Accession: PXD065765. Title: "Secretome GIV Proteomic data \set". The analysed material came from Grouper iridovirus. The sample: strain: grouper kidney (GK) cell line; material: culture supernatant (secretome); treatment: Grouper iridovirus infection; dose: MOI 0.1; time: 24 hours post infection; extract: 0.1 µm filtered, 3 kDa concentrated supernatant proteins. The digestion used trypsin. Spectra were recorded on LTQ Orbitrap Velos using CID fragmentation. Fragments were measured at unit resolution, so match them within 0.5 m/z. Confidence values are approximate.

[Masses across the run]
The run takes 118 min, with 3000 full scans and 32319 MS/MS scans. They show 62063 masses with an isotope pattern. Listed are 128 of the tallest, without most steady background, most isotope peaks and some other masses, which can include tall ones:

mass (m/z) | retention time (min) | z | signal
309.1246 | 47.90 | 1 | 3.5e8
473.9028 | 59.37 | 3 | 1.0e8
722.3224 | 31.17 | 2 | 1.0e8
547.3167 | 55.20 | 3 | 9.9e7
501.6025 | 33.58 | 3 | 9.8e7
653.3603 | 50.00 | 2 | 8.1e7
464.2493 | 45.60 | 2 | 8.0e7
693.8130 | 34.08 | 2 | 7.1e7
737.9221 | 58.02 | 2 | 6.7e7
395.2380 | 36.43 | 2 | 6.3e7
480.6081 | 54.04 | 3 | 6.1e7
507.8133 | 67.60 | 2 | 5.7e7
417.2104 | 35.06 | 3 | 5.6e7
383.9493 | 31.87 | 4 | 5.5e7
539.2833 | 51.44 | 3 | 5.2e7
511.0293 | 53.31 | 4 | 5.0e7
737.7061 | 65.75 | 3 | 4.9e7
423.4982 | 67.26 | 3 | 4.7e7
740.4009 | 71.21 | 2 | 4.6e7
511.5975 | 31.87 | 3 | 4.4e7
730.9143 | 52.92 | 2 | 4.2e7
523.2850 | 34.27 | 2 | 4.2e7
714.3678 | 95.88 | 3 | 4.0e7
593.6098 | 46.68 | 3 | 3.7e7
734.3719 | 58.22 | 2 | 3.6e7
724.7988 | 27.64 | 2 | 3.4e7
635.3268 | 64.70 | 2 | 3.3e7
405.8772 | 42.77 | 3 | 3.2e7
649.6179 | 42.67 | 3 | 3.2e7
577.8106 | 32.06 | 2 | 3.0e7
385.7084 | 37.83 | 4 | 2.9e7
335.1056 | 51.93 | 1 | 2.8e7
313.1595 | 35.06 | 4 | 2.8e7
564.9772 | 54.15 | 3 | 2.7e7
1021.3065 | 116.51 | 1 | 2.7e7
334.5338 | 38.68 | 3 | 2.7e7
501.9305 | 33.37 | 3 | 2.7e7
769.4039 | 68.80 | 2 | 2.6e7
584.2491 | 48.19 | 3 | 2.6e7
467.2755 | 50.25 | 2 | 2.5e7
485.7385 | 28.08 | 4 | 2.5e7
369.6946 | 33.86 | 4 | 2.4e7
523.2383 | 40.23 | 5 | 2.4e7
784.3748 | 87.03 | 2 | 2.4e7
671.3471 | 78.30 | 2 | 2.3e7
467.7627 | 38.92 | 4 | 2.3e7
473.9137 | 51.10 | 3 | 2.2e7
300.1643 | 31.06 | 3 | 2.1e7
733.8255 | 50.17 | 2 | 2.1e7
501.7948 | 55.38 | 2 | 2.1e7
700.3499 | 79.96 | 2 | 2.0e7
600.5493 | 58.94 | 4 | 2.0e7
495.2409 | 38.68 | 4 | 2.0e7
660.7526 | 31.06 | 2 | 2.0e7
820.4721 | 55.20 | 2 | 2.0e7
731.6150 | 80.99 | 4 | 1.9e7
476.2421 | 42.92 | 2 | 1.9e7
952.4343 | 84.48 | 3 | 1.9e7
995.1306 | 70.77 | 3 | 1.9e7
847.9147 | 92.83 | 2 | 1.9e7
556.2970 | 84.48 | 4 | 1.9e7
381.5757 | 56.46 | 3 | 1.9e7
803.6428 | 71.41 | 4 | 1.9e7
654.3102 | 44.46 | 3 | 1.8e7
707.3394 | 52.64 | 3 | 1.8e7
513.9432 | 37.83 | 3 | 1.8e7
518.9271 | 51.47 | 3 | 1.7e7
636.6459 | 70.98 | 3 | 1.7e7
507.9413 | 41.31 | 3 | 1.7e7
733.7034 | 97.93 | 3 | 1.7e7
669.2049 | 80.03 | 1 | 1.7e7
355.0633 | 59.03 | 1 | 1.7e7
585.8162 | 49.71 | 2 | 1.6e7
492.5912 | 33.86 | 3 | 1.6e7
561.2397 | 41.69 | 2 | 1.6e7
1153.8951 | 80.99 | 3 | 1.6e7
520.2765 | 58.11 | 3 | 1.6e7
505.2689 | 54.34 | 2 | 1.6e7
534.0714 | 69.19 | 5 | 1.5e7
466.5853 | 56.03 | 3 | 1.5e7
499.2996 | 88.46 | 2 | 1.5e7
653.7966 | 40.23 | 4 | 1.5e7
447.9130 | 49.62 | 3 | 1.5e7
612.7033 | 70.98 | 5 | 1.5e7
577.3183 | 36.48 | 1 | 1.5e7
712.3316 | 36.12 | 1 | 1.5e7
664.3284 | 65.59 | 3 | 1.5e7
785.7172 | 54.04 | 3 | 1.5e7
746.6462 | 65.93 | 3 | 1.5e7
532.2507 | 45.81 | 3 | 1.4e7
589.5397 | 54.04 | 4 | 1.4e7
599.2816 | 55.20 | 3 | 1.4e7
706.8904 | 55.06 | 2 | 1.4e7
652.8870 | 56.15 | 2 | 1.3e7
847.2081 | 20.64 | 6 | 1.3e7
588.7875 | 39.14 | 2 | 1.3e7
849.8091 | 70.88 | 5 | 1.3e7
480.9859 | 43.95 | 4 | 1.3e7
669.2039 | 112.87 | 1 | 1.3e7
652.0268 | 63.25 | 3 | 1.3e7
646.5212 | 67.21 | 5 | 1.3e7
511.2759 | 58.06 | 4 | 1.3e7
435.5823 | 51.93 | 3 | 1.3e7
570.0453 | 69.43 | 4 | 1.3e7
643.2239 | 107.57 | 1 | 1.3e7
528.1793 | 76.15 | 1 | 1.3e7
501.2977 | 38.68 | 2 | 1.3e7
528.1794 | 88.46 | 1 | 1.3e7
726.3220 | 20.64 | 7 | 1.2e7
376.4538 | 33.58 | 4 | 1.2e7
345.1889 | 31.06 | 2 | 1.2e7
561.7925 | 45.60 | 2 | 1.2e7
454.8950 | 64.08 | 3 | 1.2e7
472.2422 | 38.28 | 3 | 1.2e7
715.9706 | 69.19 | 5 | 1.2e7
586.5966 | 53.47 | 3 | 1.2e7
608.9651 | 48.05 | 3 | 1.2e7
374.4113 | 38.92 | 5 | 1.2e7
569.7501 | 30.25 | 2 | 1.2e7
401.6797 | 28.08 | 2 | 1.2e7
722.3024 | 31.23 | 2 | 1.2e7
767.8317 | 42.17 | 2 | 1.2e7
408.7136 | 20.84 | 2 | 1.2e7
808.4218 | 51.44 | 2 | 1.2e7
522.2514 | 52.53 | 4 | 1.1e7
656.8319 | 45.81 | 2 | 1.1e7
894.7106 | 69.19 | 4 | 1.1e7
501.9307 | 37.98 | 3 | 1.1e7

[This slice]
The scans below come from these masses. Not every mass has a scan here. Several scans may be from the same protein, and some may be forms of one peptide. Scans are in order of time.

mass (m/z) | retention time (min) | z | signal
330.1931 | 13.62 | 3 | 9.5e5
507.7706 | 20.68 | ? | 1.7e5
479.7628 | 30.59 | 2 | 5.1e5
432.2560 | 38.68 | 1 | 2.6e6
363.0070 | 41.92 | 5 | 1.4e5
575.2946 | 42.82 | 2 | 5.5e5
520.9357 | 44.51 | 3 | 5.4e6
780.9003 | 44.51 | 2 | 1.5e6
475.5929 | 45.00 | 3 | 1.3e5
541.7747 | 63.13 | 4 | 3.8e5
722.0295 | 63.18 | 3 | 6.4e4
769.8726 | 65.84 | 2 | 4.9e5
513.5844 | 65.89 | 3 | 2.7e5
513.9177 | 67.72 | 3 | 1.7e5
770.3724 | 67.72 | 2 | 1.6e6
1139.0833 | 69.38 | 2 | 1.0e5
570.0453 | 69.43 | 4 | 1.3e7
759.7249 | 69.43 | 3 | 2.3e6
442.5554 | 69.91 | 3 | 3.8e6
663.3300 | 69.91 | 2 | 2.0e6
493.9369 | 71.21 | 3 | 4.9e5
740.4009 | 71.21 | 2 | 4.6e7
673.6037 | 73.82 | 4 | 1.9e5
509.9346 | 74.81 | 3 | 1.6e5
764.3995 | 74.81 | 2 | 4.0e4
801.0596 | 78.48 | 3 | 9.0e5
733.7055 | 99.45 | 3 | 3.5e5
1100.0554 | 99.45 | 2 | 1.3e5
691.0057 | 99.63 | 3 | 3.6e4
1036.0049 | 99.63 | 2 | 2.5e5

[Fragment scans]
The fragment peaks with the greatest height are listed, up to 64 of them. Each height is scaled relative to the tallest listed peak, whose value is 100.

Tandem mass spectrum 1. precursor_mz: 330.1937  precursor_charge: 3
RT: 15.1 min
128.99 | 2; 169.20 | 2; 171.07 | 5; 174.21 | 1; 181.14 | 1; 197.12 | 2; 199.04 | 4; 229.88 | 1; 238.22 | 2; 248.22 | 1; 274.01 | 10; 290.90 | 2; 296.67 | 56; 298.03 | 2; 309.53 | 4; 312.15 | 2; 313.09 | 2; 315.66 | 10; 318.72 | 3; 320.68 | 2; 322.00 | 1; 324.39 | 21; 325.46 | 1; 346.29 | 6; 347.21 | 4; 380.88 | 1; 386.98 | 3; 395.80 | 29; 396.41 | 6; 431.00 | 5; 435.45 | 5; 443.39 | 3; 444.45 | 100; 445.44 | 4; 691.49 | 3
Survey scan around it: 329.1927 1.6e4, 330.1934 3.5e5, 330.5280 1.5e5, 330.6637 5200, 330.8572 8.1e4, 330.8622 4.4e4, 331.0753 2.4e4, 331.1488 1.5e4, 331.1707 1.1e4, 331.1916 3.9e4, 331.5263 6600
Best hit: TPVSEKVTK
How sure: secure
From: Albumin (ALB, P02769, Bos taurus), a common contaminant
Explained peaks:
171.07  a2
199.04  b2
296.67  y8+++
324.39  p-H2O+++
346.29  y6++
395.80  y7++
444.45  y8++
691.49  y6

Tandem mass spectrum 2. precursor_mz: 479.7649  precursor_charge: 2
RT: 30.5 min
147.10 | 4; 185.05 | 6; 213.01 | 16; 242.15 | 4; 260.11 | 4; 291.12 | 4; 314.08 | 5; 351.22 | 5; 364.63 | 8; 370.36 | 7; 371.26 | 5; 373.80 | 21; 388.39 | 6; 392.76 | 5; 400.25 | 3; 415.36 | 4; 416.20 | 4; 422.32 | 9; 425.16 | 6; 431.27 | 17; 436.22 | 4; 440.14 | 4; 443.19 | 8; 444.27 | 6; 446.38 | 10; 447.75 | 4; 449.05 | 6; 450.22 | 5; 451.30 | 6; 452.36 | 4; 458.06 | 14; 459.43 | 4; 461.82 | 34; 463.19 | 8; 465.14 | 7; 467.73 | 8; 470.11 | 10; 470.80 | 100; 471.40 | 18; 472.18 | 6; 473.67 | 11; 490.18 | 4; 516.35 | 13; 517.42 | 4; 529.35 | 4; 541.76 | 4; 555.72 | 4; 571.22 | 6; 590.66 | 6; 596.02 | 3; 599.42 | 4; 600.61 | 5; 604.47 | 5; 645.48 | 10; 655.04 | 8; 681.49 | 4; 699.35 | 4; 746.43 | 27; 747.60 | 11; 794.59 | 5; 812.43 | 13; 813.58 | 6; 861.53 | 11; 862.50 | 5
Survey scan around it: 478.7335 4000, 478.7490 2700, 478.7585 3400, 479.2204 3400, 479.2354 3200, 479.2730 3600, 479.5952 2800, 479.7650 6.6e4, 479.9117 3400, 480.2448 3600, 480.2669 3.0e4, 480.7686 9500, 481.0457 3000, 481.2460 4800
Best hit: PDTEKQIK
How sure: secure
From: Albumin (ALB, P02769, Bos taurus), a common contaminant
Explained peaks:
147.10  y1
185.05  a2
213.01  b2
242.15  y2-H2O
260.11  y2
314.08  b3
373.80  y6++
388.39  y3
422.32  y7-H2O++
425.16  b4-H2O
431.27  y7++
443.19  b4
470.80  p-H2O++
516.35  y4
517.42  y4 M+1
571.22  b5
645.48  y5
699.35  b6
746.43  y6
747.60  y6 M+1
812.43  b7
813.58  b7 M+1
861.53  y7
862.50  y7 M+1

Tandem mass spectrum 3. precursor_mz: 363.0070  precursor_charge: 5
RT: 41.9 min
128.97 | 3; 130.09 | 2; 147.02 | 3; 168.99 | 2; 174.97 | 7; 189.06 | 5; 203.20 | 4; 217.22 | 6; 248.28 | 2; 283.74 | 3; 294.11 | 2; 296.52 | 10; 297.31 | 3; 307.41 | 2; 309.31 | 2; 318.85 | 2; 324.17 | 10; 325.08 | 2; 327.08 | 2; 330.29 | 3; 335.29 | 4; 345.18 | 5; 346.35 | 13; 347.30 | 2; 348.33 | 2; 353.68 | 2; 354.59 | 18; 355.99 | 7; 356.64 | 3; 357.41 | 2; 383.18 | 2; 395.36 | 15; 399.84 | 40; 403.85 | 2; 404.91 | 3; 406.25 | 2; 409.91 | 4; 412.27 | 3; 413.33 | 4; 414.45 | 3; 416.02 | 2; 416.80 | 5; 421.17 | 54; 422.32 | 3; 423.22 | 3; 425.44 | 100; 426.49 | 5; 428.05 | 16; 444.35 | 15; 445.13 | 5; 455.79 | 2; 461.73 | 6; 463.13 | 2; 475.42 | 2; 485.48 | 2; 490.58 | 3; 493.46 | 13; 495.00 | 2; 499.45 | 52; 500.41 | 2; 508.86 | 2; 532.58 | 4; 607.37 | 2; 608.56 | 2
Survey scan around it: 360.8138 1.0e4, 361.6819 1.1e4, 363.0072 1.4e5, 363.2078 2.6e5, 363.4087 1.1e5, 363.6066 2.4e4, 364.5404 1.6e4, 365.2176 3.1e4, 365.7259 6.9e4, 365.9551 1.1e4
Relative to scan 1, this peptide measures about 822.44 Da heavier. Recurring here: that scan's y6++, y8++ and y8+++.
Best hit: LCVLHEKTPVSEKVTK
How sure: secure
From: Albumin (ALB, P02769, Bos taurus), a common contaminant
Explained peaks:
147.02  y1
217.22  b2
296.52  y8+++
346.35  y6++
444.35  y8++
475.42  y4
493.46  y13-H2O+++
499.45  y13+++

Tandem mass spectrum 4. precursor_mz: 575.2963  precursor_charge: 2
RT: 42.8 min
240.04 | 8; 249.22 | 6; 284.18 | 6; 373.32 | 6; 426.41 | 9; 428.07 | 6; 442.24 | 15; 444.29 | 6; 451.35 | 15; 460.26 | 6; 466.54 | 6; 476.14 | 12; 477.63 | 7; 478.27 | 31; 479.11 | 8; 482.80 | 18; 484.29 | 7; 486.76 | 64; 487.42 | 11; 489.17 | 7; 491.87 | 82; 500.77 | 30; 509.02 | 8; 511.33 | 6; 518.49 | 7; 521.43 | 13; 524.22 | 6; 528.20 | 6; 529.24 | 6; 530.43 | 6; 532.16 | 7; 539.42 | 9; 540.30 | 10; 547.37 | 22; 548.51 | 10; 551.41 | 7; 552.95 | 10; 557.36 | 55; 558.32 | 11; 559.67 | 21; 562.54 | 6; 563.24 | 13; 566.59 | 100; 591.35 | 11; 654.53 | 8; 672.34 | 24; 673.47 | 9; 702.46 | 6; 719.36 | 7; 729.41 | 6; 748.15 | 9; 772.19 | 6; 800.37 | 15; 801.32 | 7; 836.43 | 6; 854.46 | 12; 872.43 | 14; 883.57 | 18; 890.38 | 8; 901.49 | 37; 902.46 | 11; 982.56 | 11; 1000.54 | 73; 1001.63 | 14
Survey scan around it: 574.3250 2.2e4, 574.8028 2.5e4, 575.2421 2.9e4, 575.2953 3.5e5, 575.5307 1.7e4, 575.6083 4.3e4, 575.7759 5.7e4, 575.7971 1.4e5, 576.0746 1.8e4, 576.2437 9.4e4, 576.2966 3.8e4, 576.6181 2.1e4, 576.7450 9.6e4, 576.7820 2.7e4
Best hit: ATEEQLKTVM
How sure: secure
From: Albumin (ALB, P02769, Bos taurus), a common contaminant
Explained peaks:
249.22  y2
284.18  b3-H2O
451.35  b8++
460.26  y4-H2O
478.27  y4
479.11  y4 M+1
500.77  b9++
566.59  p-H2O++
591.35  y5
672.34  b6
673.47  b6 M+1
702.46  y6-NH3
719.36  y6
800.37  b7
801.32  b7 M+1
901.49  b8
902.46  b8 M+1
982.56  b9-H2O
1000.54  b9
1001.63  b9 M+1

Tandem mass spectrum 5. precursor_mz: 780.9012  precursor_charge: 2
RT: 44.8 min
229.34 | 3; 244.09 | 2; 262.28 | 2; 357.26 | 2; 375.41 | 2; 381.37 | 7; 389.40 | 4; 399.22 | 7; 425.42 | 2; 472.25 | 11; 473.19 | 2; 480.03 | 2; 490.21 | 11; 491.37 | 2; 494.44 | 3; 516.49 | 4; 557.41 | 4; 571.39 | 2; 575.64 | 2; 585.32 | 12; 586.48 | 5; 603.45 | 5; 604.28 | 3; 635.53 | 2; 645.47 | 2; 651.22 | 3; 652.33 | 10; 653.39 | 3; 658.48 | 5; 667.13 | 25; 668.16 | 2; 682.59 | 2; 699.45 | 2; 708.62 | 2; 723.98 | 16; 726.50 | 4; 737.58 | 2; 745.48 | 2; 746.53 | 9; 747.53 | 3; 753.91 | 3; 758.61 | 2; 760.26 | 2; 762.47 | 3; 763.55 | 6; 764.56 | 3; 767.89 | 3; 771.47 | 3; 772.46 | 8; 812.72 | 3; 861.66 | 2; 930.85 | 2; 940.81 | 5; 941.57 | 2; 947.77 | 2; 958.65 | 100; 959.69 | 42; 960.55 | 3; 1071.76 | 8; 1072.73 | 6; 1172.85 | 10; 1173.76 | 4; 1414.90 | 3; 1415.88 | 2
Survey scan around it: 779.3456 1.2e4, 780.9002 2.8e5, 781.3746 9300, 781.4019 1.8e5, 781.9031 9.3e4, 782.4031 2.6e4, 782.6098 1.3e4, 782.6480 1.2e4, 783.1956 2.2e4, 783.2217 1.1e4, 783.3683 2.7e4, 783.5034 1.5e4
Relative to scan 2, this peptide measures about 602.27 Da heavier. Shared peaks include that scan's y4, y5 and y6. Moved by the same mass: that scan's b7 to 1414.90 (b12 here).
Best hit: DIC[+57.0215]TLPDTEKQIK
How sure: secure
From: Albumin (ALB, P02769, Bos taurus), a common contaminant
Explained peaks:
229.34  b2
389.40  b3
472.25  b4-H2O
473.19  b4-H2O M+1
490.21  b4
491.37  b4 M+1
516.49  y4
585.32  b5-H2O
586.48  b5-H2O M+1
603.45  b5
645.47  y5
667.13  y11++
746.53  y6
747.53  y6 M+1
958.65  y8
959.69  y8 M+1
1071.76  y9
1072.73  y9 M+1
1172.85  y10
1414.90  b12
1415.88  b12 M+1

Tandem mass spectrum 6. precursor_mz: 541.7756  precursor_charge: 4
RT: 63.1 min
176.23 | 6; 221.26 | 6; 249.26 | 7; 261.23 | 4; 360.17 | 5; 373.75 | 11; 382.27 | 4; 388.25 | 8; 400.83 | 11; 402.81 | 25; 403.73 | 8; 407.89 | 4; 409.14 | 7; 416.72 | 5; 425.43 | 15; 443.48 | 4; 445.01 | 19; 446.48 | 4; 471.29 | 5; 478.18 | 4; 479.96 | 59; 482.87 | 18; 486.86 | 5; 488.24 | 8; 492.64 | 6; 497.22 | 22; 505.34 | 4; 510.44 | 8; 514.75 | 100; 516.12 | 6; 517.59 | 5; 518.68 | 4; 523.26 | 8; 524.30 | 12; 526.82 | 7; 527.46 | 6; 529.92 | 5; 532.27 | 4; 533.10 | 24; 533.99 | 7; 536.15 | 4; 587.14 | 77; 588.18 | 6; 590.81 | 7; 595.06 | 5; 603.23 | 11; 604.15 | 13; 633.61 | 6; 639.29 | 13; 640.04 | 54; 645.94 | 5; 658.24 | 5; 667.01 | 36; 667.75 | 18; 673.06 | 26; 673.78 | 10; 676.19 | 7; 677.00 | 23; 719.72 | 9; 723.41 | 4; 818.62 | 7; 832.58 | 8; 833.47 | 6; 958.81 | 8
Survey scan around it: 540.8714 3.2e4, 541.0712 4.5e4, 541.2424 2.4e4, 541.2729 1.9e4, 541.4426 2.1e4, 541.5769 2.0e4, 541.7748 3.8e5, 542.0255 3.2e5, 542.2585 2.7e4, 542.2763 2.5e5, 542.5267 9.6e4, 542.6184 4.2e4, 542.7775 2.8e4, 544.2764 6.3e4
Best hit: FTFHADIC[+57.0215]TLPDTEKQIK
How sure: secure
From: Albumin (ALB, P02769, Bos taurus), a common contaminant
Explained peaks:
249.26  b2
373.75  y6++
388.25  y3
445.01  y11+++
479.96  y8++
482.87  y12+++
533.10  b4
533.99  b4 M+1
587.14  y10++
604.15  b5 or b10++
667.01  y11++
673.06  y17+++
723.41  y12++
832.58  b7

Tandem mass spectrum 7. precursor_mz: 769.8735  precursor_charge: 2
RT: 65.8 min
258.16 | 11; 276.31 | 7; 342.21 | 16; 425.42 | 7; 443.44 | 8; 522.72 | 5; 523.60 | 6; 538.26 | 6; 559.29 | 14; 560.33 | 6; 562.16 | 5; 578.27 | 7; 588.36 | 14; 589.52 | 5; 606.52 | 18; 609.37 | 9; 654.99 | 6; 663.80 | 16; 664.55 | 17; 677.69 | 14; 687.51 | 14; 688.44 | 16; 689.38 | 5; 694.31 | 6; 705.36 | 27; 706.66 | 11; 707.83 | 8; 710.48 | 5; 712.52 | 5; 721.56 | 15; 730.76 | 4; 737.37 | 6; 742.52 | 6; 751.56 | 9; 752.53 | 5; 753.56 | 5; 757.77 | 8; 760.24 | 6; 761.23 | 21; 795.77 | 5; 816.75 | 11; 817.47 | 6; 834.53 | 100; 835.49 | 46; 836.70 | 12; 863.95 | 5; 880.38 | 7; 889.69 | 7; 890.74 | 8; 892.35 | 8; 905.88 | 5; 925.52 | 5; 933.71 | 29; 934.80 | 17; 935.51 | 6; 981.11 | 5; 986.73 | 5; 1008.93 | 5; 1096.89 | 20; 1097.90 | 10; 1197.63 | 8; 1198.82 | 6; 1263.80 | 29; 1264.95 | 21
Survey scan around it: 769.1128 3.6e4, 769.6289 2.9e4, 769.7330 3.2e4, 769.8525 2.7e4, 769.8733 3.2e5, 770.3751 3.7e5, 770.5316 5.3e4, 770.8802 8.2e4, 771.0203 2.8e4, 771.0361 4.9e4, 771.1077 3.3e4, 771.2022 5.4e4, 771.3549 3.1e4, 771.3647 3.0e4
Best hit: PDETYVPKAFDEK
How sure: secure
From: Albumin (ALB, P02769, Bos taurus), a common contaminant
Explained peaks:
276.31  y2
342.21  b3
425.42  b4-H2O
443.44  b4
538.26  y4
578.27  a5
588.36  b5-H2O
589.52  b5-H2O M+1
606.52  b5
609.37  y5
687.51  b6-H2O
705.36  b6
721.56  y12++
761.23  p-H2O++
834.53  y7
835.49  y7 M+1
933.71  y8
934.80  y8 M+1
1096.89  y9
1097.90  y9 M+1
1197.63  y10
1198.82  y10 M+1
1263.80  b11
1264.95  b11 M+1

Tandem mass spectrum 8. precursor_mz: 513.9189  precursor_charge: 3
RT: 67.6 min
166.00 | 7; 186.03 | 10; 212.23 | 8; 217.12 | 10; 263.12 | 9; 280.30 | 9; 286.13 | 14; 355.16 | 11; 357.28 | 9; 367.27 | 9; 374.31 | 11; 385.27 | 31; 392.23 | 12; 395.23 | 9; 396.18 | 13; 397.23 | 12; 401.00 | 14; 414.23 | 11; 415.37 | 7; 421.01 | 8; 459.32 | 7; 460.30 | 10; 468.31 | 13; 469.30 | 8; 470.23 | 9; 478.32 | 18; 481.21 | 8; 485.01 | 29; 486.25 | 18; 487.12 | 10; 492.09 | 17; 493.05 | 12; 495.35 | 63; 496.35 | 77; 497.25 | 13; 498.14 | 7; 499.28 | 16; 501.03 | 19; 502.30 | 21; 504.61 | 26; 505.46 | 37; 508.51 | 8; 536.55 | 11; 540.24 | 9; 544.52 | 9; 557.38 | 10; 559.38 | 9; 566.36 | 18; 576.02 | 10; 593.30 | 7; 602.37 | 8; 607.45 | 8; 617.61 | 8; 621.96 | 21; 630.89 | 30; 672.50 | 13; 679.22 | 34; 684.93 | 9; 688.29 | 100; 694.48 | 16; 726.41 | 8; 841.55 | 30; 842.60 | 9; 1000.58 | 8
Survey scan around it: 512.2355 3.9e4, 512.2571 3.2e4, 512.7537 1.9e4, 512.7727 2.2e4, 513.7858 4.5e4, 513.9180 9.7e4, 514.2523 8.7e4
Against scan 4, the neutral mass is about 390.16 Da heavier. Recurring here: that scan's b6, b9 and b9++.
Best hit: ATEEQLKTVMENF
How sure: secure
From: Albumin (ALB, P02769, Bos taurus), a common contaminant
Explained peaks:
166.00  y1
263.12  y2-NH3
280.30  y2 or b5++
401.00  b7++
501.03  b9++
540.24  y4
559.38  b5
566.36  b10++
621.96  b11-H2O++
630.89  b11++
672.50  b6
679.22  b12-H2O++ or b12-NH3++
688.29  b12++
1000.58  b9

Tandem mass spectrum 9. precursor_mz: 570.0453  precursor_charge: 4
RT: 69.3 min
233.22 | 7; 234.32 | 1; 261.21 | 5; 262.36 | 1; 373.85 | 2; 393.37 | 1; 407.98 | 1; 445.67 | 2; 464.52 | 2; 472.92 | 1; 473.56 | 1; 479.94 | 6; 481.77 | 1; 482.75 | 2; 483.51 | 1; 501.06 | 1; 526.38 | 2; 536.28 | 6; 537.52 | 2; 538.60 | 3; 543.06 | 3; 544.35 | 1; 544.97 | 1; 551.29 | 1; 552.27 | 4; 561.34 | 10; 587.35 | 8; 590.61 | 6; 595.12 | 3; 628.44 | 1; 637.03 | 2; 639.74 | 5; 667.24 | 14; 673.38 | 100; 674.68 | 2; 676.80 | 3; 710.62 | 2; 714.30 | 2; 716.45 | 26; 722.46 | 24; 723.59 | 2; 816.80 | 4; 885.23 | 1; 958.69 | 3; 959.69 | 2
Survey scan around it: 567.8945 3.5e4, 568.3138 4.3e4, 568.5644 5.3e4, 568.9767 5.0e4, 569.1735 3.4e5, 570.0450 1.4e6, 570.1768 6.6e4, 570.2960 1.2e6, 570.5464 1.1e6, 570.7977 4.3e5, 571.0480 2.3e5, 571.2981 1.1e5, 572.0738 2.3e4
Against scan 6, the neutral mass is about 113.08 Da heavier. Recurring here: scan 6's y6++, y8++ and y12+++.
Best hit: LFTFHADIC[+57.0215]TLPDTEKQIK
How sure: secure
From: Albumin (ALB, P02769, Bos taurus), a common contaminant
Explained peaks:
233.22  a2
261.21  b2
373.85  y6++
479.94  y8++
482.75  y12+++
536.28  y9++
590.61  y15+++
667.24  y11++ or y17-H2O+++
673.38  y17+++ or b17+++
716.45  y18-H2O+++ or y18-NH3+++
722.46  y18+++

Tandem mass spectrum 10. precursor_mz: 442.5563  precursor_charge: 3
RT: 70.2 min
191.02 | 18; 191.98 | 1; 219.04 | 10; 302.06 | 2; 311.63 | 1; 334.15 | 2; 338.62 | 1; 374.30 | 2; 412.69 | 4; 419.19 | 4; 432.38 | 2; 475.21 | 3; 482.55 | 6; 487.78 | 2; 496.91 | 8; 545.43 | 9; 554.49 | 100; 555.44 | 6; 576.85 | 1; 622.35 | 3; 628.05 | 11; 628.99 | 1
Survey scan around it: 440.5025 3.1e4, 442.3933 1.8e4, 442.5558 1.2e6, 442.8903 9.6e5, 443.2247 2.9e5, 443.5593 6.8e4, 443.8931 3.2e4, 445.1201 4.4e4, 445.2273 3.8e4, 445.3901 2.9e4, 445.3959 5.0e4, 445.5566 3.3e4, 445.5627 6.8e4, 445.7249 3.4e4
Best hit: AFDEKLFTFHA
How sure: secure
From: Albumin (ALB, P02769, Bos taurus), a common contaminant
Explained peaks:
191.02  a2
219.04  b2
334.15  b3
419.19  y10+++
432.38  y7++
475.21  y4
496.91  y8++
545.43  y9-H2O++
554.49  y9++
622.35  y5
628.05  y10++

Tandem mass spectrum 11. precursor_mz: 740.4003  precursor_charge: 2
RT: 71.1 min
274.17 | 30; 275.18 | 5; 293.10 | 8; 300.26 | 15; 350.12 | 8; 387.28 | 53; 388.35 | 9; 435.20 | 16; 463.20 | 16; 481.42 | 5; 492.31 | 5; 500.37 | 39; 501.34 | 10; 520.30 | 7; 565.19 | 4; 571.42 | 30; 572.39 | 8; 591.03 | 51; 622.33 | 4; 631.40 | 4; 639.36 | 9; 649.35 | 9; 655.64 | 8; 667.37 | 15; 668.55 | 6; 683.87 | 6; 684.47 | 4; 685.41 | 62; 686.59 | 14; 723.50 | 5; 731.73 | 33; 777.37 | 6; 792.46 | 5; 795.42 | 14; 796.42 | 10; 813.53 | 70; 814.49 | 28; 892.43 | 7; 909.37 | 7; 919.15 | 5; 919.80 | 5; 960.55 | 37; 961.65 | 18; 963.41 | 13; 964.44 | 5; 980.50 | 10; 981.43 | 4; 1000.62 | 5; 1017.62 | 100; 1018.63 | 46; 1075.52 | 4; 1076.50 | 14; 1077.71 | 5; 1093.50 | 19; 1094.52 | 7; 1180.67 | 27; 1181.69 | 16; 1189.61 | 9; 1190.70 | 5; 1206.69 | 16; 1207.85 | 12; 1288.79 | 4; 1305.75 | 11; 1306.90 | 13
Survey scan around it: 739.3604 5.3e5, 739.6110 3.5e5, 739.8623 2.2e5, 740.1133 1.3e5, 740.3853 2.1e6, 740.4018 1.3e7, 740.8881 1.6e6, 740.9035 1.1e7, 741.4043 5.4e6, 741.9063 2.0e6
Best hit: LGEYGFQNALIVR
How sure: secure
From: Albumin (ALB, P02769, Bos taurus), a common contaminant
Explained peaks:
274.17  y2
300.26  b3
387.28  y3
388.35  y3 M+1
435.20  a4
463.20  b4
492.31  a5
500.37  y4
501.34  y4 M+1
520.30  b5
571.42  y5
572.39  y5 M+1
591.03  y10++
639.36  a6
649.35  b6-H2O
655.64  y11++
667.37  b6
668.55  b6 M+1
683.87  y12++
685.41  y6
686.59  y6 M+1
731.73  p-H2O++
777.37  b7-H2O
795.42  b7
813.53  y7
814.49  y7 M+1
892.43  b8-NH3
909.37  b8
960.55  y8
961.65  y8 M+1
963.41  b9-NH3
964.44  b9-NH3 M+1
980.50  b9
981.43  b9 M+1
1000.62  y9-NH3
1017.62  y9
1018.63  y9 M+1
1075.52  b10-H2O
1076.50  b10-NH3
1093.50  b10
1094.52  b10 M+1
1180.67  y10
1181.69  y10 M+1
1189.61  b11-NH3
1190.70  b11-NH3 M+1
1206.69  b11
1207.85  b11 M+1
1288.79  b12-NH3
1305.75  b12

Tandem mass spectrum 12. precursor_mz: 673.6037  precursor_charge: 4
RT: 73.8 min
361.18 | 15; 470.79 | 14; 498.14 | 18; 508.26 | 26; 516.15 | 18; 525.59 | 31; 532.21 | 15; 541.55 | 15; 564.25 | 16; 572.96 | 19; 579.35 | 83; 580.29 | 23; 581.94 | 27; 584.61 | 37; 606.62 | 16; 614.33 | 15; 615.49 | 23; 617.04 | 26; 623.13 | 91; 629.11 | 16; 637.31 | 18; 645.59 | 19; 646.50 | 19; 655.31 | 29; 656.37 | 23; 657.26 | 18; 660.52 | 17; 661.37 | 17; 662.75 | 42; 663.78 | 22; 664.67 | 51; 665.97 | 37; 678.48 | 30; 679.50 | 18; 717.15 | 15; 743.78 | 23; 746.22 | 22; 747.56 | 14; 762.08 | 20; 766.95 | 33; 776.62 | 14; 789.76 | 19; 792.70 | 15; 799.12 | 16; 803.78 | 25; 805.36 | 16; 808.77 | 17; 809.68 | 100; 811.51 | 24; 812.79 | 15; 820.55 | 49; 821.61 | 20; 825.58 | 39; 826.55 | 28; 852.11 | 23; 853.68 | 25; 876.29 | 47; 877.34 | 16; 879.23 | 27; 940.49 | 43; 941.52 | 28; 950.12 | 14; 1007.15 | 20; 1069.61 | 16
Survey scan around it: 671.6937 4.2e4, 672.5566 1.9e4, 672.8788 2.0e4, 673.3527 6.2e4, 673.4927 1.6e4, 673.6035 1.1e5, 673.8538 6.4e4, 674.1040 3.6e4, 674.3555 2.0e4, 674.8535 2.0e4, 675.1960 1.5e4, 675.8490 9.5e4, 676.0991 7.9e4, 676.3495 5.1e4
Best hit: HKPKATEEQLKTVMEN[+0.9840]FVAFVDK picked at isotope +1
How sure: probable
From: Albumin (ALB, P02769, Bos taurus), a common contaminant
Explained peaks:
361.18  y3
470.79  y8++
508.26  y4
525.59  b9++
579.35  y5
580.29  y5 M+1
581.94  b10++
584.61  b15+++
661.37  y6-NH3
678.48  y6
746.22  b13++
811.51  b14++
825.58  y7
876.29  b15++
940.49  y8
941.52  y8 M+1
950.12  y16++
1007.15  b17++
1069.61  y9

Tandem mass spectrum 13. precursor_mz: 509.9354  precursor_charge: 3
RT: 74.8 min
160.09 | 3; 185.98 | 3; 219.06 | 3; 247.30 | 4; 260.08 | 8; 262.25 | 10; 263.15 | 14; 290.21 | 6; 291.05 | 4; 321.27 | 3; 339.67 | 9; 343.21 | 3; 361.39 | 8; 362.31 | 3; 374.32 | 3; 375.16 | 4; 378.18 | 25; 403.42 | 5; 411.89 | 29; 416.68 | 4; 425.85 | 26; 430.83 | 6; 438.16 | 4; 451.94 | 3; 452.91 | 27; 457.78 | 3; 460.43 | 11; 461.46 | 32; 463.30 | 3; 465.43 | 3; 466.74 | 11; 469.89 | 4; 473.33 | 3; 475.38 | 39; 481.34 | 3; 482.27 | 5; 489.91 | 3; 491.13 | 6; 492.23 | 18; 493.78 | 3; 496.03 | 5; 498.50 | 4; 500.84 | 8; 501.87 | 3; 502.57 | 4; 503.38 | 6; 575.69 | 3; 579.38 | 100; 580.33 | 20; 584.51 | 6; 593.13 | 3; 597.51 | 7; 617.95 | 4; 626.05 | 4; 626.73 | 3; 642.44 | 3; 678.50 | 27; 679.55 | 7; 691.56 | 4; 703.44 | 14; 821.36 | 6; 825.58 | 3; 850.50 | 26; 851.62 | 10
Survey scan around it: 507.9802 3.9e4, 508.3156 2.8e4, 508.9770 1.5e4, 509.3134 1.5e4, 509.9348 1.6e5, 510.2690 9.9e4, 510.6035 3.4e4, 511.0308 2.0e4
Best hit: KTVMENFVAFVDK
How sure: secure
From: Albumin (ALB, P02769, Bos taurus), a common contaminant
Explained peaks:
262.25  y2
339.67  y6++
361.39  y3
362.31  y3 M+1
425.85  b7++
460.43  b4
461.46  y8-H2O++
475.38  b8++
579.38  y5
580.33  y5 M+1
584.51  b10++
678.50  y6
679.55  y6 M+1
703.44  b6
825.58  y7
850.50  b7
851.62  b7 M+1

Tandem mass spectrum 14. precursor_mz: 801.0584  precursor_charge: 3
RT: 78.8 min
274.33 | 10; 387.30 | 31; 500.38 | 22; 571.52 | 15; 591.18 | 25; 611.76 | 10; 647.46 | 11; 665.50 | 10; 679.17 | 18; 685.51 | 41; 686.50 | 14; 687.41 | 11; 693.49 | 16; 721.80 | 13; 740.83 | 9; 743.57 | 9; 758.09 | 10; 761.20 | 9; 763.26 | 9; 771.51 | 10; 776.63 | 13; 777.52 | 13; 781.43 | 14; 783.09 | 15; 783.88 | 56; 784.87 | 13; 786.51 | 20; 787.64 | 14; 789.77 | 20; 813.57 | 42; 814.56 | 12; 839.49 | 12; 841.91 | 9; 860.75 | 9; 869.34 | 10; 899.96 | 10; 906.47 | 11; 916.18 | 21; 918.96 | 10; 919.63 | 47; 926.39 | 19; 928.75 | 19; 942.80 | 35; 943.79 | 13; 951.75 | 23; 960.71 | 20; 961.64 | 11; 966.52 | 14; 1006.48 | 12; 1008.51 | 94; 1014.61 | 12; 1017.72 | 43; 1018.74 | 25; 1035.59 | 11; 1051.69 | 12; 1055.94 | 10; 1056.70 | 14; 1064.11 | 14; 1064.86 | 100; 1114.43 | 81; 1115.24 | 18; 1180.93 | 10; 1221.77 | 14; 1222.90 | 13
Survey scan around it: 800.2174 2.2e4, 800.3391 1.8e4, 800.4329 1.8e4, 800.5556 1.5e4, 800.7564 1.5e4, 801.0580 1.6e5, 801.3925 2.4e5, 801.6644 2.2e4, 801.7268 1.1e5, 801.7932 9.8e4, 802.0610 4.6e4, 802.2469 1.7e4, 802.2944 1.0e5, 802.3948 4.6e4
Relative to scan 11, the neutral mass is about 921.37 Da heavier. The peaks in common include that scan's y3, y4, y5, y6, y7, y8, y9 and y10++.
Best hit: NC[+57.0215]DQFEKLGEYGFQNALIVR
How sure: secure
From: Albumin (ALB, P02769, Bos taurus), a common contaminant
Explained peaks:
274.33  y2
387.30  y3
500.38  y4
571.52  y5
591.18  y10++
685.51  y6
686.50  y6 M+1
813.57  y7
814.56  y7 M+1
869.34  y15++
916.18  b15++
942.80  y16++
951.75  b16++
960.71  y8
961.64  y8 M+1
1017.72  y9
1018.74  y9 M+1
1035.59  b8
1064.11  y18++
1064.86  b18++
1114.43  b19++

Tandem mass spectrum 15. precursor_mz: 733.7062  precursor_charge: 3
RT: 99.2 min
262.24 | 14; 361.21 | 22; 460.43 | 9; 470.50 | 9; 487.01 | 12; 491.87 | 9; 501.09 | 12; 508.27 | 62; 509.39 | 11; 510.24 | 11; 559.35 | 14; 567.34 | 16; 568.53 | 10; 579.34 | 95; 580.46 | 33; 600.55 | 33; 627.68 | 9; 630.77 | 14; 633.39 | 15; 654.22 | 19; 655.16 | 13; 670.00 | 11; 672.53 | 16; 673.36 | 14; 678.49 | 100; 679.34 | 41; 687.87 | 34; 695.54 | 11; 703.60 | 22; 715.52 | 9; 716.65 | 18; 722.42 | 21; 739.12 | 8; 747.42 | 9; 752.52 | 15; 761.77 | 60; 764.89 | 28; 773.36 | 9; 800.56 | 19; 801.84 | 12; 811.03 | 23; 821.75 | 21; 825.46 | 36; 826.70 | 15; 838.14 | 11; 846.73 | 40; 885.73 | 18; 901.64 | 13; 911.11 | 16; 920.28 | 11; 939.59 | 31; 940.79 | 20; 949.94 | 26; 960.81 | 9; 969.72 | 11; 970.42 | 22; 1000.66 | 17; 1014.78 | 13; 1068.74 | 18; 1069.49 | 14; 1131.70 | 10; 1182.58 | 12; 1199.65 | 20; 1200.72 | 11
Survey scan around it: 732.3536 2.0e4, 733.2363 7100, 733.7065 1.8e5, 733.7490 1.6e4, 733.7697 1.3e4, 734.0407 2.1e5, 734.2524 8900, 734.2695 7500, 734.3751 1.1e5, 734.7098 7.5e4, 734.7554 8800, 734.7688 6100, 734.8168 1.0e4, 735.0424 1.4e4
Compared with scan 8, the neutral mass is about 659.36 Da heavier. Recurring here: scan 8's b5, b9, b9++ and b12++. Moved by the same mass: that scan's y1 to 825.46 (y7 here), y4 to 1199.65 (y10 here).
Best hit: ATEEQLKTVMENFVAFVDK
How sure: secure
From: Albumin (ALB, P02769, Bos taurus), a common contaminant
Explained peaks:
262.24  y2
361.21  y3
470.50  y8++
491.87  b9-H2O++
501.09  b9++
508.27  y4
509.39  y4 M+1
559.35  b5
579.34  y5
580.46  y5 M+1
600.55  y10++
678.49  y6
679.34  y6 M+1
687.87  b12++
752.52  b13-H2O++
761.77  b13++
800.56  b7
811.03  b14++
825.46  y7
846.73  b15++
901.64  b8
911.11  b16-H2O++
920.28  b16++
939.59  y8
940.79  y8 M+1
969.72  b17++
1000.66  b9
1068.74  y9
1131.70  b10
1182.58  y10-NH3
1199.65  y10
1200.72  y10 M+1

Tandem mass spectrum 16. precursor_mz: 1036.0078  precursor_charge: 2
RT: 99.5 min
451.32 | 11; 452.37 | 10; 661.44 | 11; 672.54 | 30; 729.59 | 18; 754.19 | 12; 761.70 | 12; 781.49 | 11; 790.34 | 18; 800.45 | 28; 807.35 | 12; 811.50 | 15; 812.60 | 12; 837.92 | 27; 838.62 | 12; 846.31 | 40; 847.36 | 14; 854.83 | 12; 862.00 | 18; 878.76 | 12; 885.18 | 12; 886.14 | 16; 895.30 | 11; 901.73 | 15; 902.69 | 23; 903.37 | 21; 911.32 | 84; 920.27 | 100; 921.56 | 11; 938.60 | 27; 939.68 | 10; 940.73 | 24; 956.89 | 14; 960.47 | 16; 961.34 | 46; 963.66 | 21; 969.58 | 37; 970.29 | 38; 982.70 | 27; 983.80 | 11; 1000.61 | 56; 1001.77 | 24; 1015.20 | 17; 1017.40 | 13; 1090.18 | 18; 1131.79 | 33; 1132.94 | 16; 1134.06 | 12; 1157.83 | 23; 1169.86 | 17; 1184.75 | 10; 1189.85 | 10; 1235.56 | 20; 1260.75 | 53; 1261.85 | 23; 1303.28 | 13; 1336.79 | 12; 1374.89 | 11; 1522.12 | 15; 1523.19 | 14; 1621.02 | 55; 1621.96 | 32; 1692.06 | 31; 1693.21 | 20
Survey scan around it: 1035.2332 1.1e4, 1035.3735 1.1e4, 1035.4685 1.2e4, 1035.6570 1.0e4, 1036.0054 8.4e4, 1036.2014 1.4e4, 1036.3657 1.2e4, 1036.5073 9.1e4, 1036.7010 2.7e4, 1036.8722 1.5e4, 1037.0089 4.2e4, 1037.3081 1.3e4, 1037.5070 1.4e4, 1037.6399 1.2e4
Relative to scan 15, this peptide measures about 128.10 Da lighter. The peaks in common include that scan's b8, b10, b13++ and b16++. Shifted by that mass: scan 15's b7 to 672.54 (b6 here), y5 to 451.32 (y4 here), y8 to 811.50 (y7 here), y9 to 940.73 (y8 here).
Best hit: ATEEQLKTVMENFVAFVD
How sure: secure
From: Albumin (ALB, P02769, Bos taurus), a common contaminant
Explained peaks:
451.32  y4
672.54  b6
761.70  b13++
811.50  y7
901.73  b8
920.27  b16++
940.73  y8
982.70  b9-H2O
983.80  b9-H2O M+1
1000.61  y17++ or b9
1131.79  b10
1132.94  b10 M+1
1260.75  b11
1261.85  b11 M+1
1374.89  b12
1621.02  b14
1621.96  b14 M+1
1692.06  b15
1693.21  b15 M+1

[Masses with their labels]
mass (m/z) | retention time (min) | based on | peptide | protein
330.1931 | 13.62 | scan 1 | TPVSEKVTK | ALB of Bos taurus, a contaminant
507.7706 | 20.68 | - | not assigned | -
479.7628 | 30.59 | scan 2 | PDTEKQIK | ALB of Bos taurus, a contaminant
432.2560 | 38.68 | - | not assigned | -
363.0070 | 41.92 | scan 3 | LCVLHEKTPVSEKVTK | ALB of Bos taurus, a contaminant
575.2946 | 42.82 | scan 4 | ATEEQLKTVM | ALB of Bos taurus, a contaminant
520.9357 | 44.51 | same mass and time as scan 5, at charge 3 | DIC[+57.0215]TLPDTEKQIK | ALB of Bos taurus, a contaminant
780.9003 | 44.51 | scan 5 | DIC[+57.0215]TLPDTEKQIK | ALB of Bos taurus, a contaminant
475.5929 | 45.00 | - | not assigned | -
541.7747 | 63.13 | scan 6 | FTFHADIC[+57.0215]TLPDTEKQIK | ALB of Bos taurus, a contaminant
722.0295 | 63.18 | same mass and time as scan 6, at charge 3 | FTFHADIC[+57.0215]TLPDTEKQIK | ALB of Bos taurus, a contaminant
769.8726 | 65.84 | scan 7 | PDETYVPKAFDEK | ALB of Bos taurus, a contaminant
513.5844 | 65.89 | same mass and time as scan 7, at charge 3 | PDETYVPKAFDEK | ALB of Bos taurus, a contaminant
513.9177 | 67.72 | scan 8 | ATEEQLKTVMENF | ALB of Bos taurus, a contaminant
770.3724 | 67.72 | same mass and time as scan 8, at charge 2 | ATEEQLKTVMENF | ALB of Bos taurus, a contaminant
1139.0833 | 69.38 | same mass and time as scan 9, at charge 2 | LFTFHADIC[+57.0215]TLPDTEKQIK | ALB of Bos taurus, a contaminant
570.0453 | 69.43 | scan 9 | LFTFHADIC[+57.0215]TLPDTEKQIK | ALB of Bos taurus, a contaminant
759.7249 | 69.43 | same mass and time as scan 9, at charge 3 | LFTFHADIC[+57.0215]TLPDTEKQIK | ALB of Bos taurus, a contaminant
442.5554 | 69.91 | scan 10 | AFDEKLFTFHA | ALB of Bos taurus, a contaminant
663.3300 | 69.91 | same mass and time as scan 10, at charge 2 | AFDEKLFTFHA | ALB of Bos taurus, a contaminant
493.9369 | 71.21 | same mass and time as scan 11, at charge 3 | LGEYGFQNALIVR | ALB of Bos taurus, a contaminant
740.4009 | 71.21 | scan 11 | LGEYGFQNALIVR | ALB of Bos taurus, a contaminant
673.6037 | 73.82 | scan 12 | HKPKATEEQLKTVMEN[+0.9840]FVAFVDK picked at isotope +1 | ALB of Bos taurus, a contaminant
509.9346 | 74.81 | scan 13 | KTVMENFVAFVDK | ALB of Bos taurus, a contaminant
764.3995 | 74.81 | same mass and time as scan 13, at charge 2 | KTVMENFVAFVDK | ALB of Bos taurus, a contaminant
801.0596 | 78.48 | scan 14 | NC[+57.0215]DQFEKLGEYGFQNALIVR | ALB of Bos taurus, a contaminant
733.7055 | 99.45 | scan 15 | ATEEQLKTVMENFVAFVDK | ALB of Bos taurus, a contaminant
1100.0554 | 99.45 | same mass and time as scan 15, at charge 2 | ATEEQLKTVMENFVAFVDK | ALB of Bos taurus, a contaminant
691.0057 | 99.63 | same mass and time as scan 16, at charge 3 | ATEEQLKTVMENFVAFVD | ALB of Bos taurus, a contaminant
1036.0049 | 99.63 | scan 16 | ATEEQLKTVMENFVAFVD | ALB of Bos taurus, a contaminant

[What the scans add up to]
- Scans 1, 2, 3, 4, 5, 6, 7, 8, 9, 10, 11, 12, 13, 14, 15 and 16: 16 peptides of Albumin (ALB, P02769, Bos taurus), a common contaminant. These scans cover residues 414-433, 483-498, 516-547 and 558-580 of its 607 residues.